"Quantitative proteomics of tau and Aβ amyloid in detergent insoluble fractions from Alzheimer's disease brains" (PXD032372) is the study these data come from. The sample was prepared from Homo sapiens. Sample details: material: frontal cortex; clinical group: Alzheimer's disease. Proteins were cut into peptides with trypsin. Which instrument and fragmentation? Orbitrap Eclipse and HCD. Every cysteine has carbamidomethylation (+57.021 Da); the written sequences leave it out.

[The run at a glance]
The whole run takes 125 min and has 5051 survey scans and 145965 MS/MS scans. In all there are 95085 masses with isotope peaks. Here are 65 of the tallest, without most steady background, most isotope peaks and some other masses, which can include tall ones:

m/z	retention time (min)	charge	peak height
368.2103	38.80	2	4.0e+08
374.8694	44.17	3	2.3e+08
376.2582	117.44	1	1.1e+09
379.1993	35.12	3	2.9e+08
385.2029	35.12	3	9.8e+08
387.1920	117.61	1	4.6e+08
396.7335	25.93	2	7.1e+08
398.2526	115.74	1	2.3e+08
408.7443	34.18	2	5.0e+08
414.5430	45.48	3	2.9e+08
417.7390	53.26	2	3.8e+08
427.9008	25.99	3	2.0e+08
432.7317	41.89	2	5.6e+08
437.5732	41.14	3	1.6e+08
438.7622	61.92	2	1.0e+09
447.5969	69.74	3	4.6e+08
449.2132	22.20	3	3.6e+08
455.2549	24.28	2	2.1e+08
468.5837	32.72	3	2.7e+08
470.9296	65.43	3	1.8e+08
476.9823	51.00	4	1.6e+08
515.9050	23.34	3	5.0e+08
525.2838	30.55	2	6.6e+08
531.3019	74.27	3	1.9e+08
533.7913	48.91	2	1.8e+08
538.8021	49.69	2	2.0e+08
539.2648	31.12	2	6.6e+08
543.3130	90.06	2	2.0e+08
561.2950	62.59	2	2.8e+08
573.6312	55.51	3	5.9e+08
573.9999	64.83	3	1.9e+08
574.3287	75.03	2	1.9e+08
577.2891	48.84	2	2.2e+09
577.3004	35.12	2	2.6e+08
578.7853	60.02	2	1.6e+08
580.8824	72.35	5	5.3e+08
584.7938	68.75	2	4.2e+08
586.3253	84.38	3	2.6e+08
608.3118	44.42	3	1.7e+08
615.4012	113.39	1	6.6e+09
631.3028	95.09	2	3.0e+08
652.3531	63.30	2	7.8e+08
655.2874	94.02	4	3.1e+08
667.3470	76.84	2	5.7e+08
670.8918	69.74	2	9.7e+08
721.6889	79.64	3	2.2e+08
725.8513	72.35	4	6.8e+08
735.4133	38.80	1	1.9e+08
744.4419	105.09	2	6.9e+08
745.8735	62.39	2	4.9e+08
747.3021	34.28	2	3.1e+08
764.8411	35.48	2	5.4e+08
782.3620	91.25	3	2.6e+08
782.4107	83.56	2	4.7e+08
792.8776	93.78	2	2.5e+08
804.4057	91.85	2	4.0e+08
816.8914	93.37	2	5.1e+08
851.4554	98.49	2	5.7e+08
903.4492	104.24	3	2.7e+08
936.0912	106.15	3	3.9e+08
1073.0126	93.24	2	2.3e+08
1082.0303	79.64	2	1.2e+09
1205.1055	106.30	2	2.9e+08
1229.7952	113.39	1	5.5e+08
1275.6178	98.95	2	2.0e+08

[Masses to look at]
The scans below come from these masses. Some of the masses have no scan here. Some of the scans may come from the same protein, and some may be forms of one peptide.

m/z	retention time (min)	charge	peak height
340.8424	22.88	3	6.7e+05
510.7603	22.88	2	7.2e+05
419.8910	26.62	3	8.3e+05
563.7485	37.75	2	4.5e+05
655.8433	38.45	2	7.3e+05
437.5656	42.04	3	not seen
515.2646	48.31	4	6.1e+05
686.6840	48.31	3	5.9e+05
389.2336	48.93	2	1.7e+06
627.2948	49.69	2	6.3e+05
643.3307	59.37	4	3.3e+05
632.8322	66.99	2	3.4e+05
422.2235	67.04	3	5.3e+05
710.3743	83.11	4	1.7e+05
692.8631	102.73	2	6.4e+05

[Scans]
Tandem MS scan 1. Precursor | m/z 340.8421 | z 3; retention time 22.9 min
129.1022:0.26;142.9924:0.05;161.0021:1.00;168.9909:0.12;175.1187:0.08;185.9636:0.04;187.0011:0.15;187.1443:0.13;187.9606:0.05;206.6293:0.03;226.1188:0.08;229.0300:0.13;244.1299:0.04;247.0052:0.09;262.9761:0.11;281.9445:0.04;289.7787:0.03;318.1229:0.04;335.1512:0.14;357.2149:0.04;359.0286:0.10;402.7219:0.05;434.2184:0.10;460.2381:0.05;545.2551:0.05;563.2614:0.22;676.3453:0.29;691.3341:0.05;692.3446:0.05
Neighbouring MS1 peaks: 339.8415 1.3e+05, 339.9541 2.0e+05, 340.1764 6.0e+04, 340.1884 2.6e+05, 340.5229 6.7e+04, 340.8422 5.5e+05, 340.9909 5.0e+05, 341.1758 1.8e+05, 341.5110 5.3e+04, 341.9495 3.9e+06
Marked peaks: 175.1187 = y1 +R, 335.1512 = y2 +C, 434.2184 = y3 +V, 563.2614 = y4 +E, 676.3453 = y5 +L, 226.1188 = y5³⁺, 402.7219 = y6²⁺ +K, 460.2381 = y7²⁺ +D, 318.1229 = y2-NH3, 545.2551 = y4-H2O, 357.2149 = int(DKL)
Hits:
#1 TDKLEVCR	very high
From: Muscleblind-like protein 2 (MBNL2, Q5VZF2)

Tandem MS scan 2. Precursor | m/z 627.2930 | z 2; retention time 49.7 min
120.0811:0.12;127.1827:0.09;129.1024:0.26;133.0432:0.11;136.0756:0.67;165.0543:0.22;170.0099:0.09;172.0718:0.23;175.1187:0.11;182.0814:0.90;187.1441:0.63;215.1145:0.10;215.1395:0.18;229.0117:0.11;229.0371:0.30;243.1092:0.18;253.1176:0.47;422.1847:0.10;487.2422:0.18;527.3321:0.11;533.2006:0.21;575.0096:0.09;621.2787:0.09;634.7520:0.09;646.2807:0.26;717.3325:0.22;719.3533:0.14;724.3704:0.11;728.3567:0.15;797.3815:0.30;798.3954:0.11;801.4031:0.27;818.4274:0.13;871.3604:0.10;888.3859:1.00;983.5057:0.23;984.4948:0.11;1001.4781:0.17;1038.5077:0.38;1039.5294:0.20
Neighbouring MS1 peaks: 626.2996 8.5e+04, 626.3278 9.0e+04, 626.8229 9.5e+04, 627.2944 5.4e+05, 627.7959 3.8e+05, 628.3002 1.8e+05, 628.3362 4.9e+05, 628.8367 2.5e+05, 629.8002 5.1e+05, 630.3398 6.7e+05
Marked peaks: 182.0814 = y1 +Y, 253.1176 = y2 +A, 172.0718 = b2 +GN, 243.1092 = b3 +A, 728.3567 = b7, 888.3859 = b8 +C, 1001.4781 = b9 +I, 871.3604 = b8-NH3, 215.1145 = a3, 533.2006 = int(KEDC), 133.0432 = immonium C(cam), 136.0756 = immonium Y
Hits:
#1 GNALKEDCIAY	very high
From: Misshapen-like kinase 1 (MINK1, Q8N4C8)

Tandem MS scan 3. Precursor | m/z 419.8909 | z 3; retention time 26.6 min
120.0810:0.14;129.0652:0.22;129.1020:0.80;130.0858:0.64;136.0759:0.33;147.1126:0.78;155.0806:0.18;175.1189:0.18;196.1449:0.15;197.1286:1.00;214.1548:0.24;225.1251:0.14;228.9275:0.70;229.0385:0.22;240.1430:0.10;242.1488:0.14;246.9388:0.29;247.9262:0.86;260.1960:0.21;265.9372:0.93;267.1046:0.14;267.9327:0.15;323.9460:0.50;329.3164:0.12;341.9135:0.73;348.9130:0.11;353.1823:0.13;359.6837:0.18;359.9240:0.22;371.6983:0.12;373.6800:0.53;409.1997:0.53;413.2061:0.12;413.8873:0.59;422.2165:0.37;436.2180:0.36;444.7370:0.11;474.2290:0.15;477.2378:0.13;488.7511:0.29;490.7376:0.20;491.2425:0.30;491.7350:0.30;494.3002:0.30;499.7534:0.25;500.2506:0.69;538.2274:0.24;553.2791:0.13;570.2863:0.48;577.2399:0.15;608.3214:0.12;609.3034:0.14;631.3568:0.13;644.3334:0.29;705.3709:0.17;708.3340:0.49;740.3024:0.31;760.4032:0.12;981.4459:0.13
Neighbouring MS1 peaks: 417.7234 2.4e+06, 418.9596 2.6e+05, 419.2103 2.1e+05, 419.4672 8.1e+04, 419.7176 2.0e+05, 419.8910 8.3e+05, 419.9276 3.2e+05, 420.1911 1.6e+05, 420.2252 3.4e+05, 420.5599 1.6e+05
Marked peaks: 147.1126 = y1 +K, 260.1960 = y2 +L, 494.3002 = y4 +AY, 631.3568 = y5 +H, 760.4032 = y6 +E, 444.7370 = y7²⁺ +Q, 242.1488 = b2 +QL, 129.1020 = y1-H2O, 130.0858 = y1-NH3, 371.6983 = y6-H2O²⁺, 436.2180 = y7-NH3²⁺, 499.7534 = y8-H2O²⁺, 500.2506 = y8-NH3²⁺, 225.1251 = b2-NH3, 353.1823 = b3-NH3, 609.3034 = b5-H2O, 373.6800 = b6-H2O²⁺, 409.1997 = b7-H2O²⁺, 981.4459 = b8-NH3, 490.7376 = b8-H2O²⁺, 214.1548 = a2, 413.8873 = precursor-H2O³⁺, 136.0759 = immonium Y
Hits:
#1 QLQQEHAYLK	very high
From: Misshapen-like kinase 1 (MINK1, Q8N4C8)

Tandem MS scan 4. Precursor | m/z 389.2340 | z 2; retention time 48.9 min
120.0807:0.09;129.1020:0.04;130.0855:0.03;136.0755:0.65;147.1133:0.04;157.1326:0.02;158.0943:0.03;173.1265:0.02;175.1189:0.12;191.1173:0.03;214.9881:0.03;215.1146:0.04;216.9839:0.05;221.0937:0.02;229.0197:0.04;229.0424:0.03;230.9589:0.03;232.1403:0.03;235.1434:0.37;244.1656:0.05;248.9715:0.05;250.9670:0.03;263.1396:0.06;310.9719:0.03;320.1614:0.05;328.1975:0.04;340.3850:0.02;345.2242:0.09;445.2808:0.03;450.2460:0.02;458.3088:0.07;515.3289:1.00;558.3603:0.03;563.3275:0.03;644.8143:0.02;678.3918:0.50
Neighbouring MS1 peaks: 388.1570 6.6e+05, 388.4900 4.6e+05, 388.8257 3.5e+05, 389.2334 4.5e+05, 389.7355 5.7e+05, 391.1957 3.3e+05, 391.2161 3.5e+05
Marked peaks: 175.1189 = y1 +R, 232.1403 = y2 +G, 345.2242 = y3 +I, 458.3088 = y4 +L, 515.3289 = y5 +G, 678.3918 = y6 +Y, 263.1396 = b2 +VY, 320.1614 = b3 +G, 158.0943 = y1-NH3, 215.1146 = y2-NH3, 328.1975 = y3-NH3, 235.1434 = a2, 221.0937 = int(YG), 136.0755 = immonium Y
Hits:
#1 VYGLIGR	very high
From: Misshapen-like kinase 1 (MINK1, Q8N4C8)

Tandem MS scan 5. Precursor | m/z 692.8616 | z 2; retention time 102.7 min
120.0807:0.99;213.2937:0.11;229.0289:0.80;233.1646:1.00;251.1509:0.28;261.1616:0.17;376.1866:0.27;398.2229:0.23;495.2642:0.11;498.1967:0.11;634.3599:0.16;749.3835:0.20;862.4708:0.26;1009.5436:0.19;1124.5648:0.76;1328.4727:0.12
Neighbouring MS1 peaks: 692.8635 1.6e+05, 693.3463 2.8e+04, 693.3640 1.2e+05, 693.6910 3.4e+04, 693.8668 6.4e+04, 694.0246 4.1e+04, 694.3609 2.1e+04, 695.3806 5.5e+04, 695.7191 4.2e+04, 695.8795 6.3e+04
Marked peaks: 634.3599 = y5, 749.3835 = y6 +D, 862.4708 = y7 +I, 1009.5436 = y8 +F, 1124.5648 = y9 +D, 261.1616 = b2 +FI, 376.1866 = b3 +D, 233.1646 = a2, 120.0807 = immonium F
Hits:
#1 FIDFIDTCLIK	very high
From: Misshapen-like kinase 1 (MINK1, Q8N4C8)

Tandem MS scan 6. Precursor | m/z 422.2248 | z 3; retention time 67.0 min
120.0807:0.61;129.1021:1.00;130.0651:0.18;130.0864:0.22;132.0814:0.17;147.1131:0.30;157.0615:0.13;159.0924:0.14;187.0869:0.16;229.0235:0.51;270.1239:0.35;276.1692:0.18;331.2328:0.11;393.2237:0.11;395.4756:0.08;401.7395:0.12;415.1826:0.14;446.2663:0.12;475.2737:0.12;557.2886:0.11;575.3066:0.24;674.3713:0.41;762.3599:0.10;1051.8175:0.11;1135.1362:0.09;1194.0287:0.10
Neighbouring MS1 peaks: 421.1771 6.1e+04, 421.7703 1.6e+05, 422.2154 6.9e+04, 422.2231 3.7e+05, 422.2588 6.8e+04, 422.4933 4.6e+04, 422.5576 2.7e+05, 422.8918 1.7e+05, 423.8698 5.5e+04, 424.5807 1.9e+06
Marked peaks: 147.1131 = y1 +K, 331.2328 = y3 +AI, 446.2663 = y4 +D, 575.3066 = y5 +E, 674.3713 = y6 +V, 401.7395 = y7²⁺ +K, 475.2737 = y8²⁺ +F, 129.1021 = y1-H2O, 130.0864 = y1-NH3, 557.2886 = y5-H2O, 393.2237 = y7-NH3²⁺, 415.1826 = int(VEDA), 120.0807 = immonium F, 159.0924 = immonium W
Hits:
#1 EWFKVEDAIK	very high
From: Diphosphoinositol polyphosphate phosphohydrolase 2 (NUDT4, Q9NZJ9) (or a close relative)

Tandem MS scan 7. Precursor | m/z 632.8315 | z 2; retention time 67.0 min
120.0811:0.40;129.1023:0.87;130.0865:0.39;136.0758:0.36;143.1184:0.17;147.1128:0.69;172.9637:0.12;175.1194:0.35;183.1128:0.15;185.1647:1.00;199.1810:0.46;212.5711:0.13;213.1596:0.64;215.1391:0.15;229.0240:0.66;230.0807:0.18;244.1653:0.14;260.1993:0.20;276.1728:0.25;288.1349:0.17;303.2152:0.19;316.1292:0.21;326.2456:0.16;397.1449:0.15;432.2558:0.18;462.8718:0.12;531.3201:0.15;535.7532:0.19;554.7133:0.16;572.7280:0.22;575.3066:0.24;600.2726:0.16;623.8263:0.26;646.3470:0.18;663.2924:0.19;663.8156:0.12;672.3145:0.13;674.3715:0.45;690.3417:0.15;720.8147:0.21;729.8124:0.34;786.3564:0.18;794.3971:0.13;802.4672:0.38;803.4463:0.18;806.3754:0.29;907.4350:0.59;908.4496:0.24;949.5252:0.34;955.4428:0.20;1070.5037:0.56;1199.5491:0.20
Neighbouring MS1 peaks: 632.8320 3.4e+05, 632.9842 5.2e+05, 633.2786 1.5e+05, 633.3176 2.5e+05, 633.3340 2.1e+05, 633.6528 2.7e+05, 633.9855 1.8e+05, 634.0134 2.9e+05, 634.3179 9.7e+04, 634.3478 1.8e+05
The same neutral mass as scan 6, in a different charge state and at about the same time. Shared peaks include that scan's y1, y5 and y6.
Marked peaks: 147.1128 = y1 +K, 260.1993 = y2 +I, 575.3066 = y5 +EDA, 674.3715 = y6 +V, 802.4672 = y7 +K, 316.1292 = b2 +EW, 129.1023 = y1-H2O, 130.0865 = y1-NH3, 288.1349 = a2, 623.8263 = precursor-H2O²⁺, 120.0811 = immonium F
Hits:
#1 EWFKVEDAIK	very high
From: Diphosphoinositol polyphosphate phosphohydrolase 2 (NUDT4, Q9NZJ9) (or a close relative)

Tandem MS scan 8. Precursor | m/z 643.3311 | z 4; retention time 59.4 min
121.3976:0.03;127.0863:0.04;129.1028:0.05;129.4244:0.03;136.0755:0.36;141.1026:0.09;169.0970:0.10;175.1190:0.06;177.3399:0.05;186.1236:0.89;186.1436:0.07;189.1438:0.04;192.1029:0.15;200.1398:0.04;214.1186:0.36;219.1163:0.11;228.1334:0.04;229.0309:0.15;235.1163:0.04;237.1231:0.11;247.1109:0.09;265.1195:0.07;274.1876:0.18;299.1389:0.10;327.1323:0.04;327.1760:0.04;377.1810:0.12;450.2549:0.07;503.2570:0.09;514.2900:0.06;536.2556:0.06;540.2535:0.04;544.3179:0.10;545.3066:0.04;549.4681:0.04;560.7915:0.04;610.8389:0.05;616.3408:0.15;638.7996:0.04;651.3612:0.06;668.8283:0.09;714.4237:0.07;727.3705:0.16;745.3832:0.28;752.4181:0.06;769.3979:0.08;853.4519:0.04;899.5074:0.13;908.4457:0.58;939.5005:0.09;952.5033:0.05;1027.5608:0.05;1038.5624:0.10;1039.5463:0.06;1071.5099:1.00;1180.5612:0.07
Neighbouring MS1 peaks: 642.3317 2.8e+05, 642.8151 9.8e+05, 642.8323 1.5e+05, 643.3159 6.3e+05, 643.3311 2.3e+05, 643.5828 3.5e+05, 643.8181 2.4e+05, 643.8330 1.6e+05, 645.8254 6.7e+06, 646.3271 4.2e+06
Marked peaks: 175.1190 = y1 +R, 544.3179 = y5, 714.4237 = y7 +GL, 899.5074 = y10 +GGA, 450.2549 = y10²⁺, 1027.5608 = y12 +GA, 514.2900 = y12²⁺, 727.3705 = y16²⁺, 952.5033 = y20²⁺, 769.3979 = y24³⁺, 265.1195 = b2 +YT, 237.1231 = a2, 228.1334 = int(GLG), 540.2535 = int(PAYAH), 136.0755 = immonium Y
Hits:
#1 YTPAYAHLVTPAEEGAGGAGLGPSKR	high
From: Peroxisomal targeting signal 1 receptor (PEX5, P50542)
Probably co-isolated: NVYYELNDVR (2+, m/z 642.82): 214.1186 = b2, 274.1876 = y2, 377.1810 = b3, 503.2570 = y4, 616.3408 = y5, 745.3832 = y6, 908.4457 = y7, 1071.5099 = y8

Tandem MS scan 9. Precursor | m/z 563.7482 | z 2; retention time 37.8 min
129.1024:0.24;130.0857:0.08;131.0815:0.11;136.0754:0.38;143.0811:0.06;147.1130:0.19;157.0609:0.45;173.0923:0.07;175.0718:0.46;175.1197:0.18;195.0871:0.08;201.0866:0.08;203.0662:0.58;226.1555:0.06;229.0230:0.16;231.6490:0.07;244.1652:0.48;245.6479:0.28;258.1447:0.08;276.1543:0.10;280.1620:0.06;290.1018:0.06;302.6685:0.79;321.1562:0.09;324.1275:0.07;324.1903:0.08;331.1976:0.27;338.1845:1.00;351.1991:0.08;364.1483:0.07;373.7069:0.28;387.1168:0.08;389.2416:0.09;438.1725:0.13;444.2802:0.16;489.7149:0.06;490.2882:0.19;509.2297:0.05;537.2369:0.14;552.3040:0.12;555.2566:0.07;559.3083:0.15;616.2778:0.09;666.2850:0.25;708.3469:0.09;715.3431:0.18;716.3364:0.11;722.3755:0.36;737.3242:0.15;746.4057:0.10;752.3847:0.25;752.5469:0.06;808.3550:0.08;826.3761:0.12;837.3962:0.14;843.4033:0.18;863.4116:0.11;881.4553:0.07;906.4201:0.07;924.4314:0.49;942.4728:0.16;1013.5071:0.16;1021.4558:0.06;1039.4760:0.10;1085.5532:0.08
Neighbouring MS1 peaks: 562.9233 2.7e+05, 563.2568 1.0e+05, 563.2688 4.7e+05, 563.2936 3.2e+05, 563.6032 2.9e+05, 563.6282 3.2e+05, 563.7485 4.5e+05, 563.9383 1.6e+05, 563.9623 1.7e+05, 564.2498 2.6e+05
Marked peaks: 147.1130 = y1 +K, 244.1652 = y2 +P, 331.1976 = y3 +S, 444.2802 = y4 +L, 559.3083 = y5 +D, 280.1620 = y5²⁺, 722.3755 = y6 +Y, 837.3962 = y7 +D, 924.4314 = y8 +S, 203.0662 = b2 +SD, 290.1018 = b3 +S, 129.1024 = y1-H2O, 130.0857 = y1-NH3, 226.1555 = y2-H2O, 906.4201 = y8-H2O, 1021.4558 = y9-H2O, 387.1168 = b4-H2O, 175.0718 = a2, 136.0754 = immonium Y
Hits:
#1 SDSDYDLSPK	very high
From: 3',5'-cyclic-AMP phosphodiesterase 4D (PDE4D, Q08499) (or a close relative)
Probably co-isolated: GHENVEAAQAEYIEK (3+, m/z 563.27): 195.0871 = b2, 276.1543 = y2, 324.1275 = b3, 389.2416 = y3, 438.1725 = b4, 552.3040 = y4, 666.2850 = b6, 737.3242 = b7, 752.3847 = y6, 808.3550 = b8

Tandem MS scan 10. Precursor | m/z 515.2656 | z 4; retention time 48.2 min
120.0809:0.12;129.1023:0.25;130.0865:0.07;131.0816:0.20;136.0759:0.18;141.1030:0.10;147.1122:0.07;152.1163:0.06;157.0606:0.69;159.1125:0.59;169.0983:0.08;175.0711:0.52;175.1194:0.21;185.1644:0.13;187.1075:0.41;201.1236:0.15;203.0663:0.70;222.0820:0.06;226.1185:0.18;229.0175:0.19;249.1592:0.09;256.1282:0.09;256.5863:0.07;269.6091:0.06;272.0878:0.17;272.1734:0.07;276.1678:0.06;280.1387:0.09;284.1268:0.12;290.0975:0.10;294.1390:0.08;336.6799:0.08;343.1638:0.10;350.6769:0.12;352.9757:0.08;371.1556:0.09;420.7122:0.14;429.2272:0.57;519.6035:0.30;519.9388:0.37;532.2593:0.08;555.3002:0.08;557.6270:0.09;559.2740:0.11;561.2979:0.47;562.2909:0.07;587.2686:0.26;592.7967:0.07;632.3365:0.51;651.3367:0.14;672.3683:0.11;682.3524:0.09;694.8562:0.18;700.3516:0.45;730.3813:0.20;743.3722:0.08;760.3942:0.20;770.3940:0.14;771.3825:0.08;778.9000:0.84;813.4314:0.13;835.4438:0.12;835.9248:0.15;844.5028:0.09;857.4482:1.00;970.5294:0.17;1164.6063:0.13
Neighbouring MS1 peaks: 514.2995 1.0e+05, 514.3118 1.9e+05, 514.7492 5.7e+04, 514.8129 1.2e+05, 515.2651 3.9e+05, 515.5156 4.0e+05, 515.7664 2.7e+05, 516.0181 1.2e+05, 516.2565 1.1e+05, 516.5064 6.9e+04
Marked peaks: 175.1194 = y1 +R, 561.2979 = y5, 632.3365 = y6 +A, 760.3942 = y7 +Q, 857.4482 = y8 +P, 429.2272 = y8²⁺, 970.5294 = y9 +L, 1164.6063 = y11 +GH, 651.3367 = y12²⁺ +H, 694.8562 = y13²⁺ +S, 730.3813 = y14²⁺ +A, 778.9000 = y15²⁺ +P, 519.6035 = y15³⁺, 835.4438 = y16²⁺ +L, 203.0663 = b2 +SD, 290.0975 = b3 +S, 743.3722 = y7-NH3, 420.7122 = y8-NH3²⁺, 770.3940 = y15-NH3²⁺, 272.0878 = b3-H2O, 371.1556 = b4-H2O, 175.0711 = a2, 141.1030 = int(PA-CO), 159.1125 = int(SV-CO), 169.0983 = int(PA), 187.1075 = int(SV), 201.1236 = int(SL), 226.1185 = int(PQ), 256.1282 = int(PAS), 587.2686 = int(PASHGH), 519.9388 = y15³⁺ 13C
Hits:
#1 SDSVLPASHGHLPQAGSLER	very high
From: Misshapen-like kinase 1 (MINK1, Q8N4C8)

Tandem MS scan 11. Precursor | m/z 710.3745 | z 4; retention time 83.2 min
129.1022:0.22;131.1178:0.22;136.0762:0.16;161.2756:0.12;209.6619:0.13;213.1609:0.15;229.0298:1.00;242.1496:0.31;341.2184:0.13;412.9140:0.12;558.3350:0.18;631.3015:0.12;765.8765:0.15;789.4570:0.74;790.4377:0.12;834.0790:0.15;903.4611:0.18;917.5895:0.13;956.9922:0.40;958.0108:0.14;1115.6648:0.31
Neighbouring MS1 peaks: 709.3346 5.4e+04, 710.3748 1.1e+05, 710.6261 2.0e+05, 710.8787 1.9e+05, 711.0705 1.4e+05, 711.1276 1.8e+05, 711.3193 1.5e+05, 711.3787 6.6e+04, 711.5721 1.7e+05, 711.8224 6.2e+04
Marked peaks: 789.4570 = y6, 1115.6648 = y9 +PTK, 558.3350 = y9²⁺, 956.9922 = y16²⁺, 242.1496 = b2 +IQ, 341.2184 = b3 +V, 213.1609 = int(VL), 136.0762 = immonium Y
Hits:
#1 IQVLQNMVHCADLSNPTKPLQLYR	low
From: 3',5'-cyclic-AMP phosphodiesterase 4D (PDE4D, Q08499), if the peptide is right

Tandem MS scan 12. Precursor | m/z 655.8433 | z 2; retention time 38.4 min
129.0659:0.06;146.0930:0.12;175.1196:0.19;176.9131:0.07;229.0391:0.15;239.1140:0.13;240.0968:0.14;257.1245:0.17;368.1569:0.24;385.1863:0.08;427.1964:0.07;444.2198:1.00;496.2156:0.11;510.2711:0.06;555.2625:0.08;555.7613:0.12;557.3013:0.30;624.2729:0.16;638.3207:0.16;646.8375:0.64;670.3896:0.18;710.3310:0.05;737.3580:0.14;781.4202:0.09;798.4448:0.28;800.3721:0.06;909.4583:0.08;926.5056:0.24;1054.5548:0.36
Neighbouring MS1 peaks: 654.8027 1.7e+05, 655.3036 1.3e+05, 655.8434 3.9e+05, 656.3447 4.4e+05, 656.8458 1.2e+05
Marked peaks: 175.1196 = y1 +R, 444.2198 = y4 +PGD, 557.3013 = y5 +L, 670.3896 = y6 +L, 798.4448 = y7 +Q, 926.5056 = y8 +Q, 1054.5548 = y9 +Q, 257.1245 = b2 +QQ, 385.1863 = b3 +Q, 427.1964 = y4-NH3, 781.4202 = y7-NH3, 239.1140 = b2-H2O, 240.0968 = b2-NH3, 368.1569 = b3-NH3, 496.2156 = b4-NH3, 624.2729 = b5-NH3, 737.3580 = b6-NH3, 646.8375 = precursor-H2O²⁺
Hits:
#1 QQQQQLLPGDR	very high
From: Misshapen-like kinase 1 (MINK1, Q8N4C8)

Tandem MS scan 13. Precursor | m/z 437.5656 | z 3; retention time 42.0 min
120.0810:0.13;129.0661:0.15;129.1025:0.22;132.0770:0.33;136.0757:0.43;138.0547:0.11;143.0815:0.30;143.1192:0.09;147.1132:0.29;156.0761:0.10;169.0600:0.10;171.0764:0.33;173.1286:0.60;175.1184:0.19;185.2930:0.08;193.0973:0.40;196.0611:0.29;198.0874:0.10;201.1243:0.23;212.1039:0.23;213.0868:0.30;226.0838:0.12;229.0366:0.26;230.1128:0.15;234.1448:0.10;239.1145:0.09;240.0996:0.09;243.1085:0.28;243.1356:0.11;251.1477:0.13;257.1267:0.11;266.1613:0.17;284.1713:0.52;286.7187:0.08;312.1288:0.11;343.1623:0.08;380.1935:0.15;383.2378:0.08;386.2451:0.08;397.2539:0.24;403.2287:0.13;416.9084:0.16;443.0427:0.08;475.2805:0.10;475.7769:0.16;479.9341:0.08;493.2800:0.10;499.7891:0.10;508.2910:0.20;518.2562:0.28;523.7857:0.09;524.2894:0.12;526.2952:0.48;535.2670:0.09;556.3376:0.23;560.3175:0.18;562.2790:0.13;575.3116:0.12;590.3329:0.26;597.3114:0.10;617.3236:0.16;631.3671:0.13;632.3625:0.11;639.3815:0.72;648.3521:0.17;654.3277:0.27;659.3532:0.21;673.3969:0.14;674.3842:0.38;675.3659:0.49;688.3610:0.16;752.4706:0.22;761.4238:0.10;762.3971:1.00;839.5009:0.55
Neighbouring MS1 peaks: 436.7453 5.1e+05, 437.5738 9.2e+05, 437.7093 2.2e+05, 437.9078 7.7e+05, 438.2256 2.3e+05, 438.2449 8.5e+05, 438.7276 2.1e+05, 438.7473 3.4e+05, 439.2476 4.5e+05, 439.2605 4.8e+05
Marked peaks: 175.1184 = y1 +R, 257.1267 = b2 +QQ, 239.1145 = b2-H2O, 240.0996 = b2-NH3
Hits:
#1 QQQQQLLPGDR	low
From: Misshapen-like kinase 1 (MINK1, Q8N4C8), if the peptide is right

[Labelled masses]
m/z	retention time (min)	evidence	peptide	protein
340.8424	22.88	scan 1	TDKLEVCR	MBNL2
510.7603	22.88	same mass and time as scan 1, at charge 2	TDKLEVCR	MBNL2
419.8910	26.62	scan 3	QLQQEHAYLK	MINK1
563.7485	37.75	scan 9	SDSDYDLSPK	PDE4D (or a close relative)
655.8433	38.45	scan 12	QQQQQLLPGDR	MINK1
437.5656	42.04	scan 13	QQQQQLLPGDR (uncertain)	MINK1, if the peptide is right
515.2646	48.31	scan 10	SDSVLPASHGHLPQAGSLER	MINK1
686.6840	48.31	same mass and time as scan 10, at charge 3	SDSVLPASHGHLPQAGSLER	MINK1
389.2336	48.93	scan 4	VYGLIGR	MINK1
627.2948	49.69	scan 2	GNALKEDCIAY	MINK1
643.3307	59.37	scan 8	YTPAYAHLVTPAEEGAGGAGLGPSKR	PEX5
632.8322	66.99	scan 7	EWFKVEDAIK	NUDT4 (or a close relative)
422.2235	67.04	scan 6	EWFKVEDAIK	NUDT4 (or a close relative)
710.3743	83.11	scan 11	IQVLQNMVHCADLSNPTKPLQLYR (uncertain)	PDE4D, if the peptide is right
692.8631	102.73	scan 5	FIDFIDTCLIK	MINK1

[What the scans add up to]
- Scans 2, 3, 4, 5, 10 and 12: 6 peptides of Misshapen-like kinase 1 (MINK1, Q8N4C8). These scans cover residues 122-132, 262-272, 468-477, 491-501, 747-766 and 1051-1057 of its 1332 residues. Scan 13 may belong here too.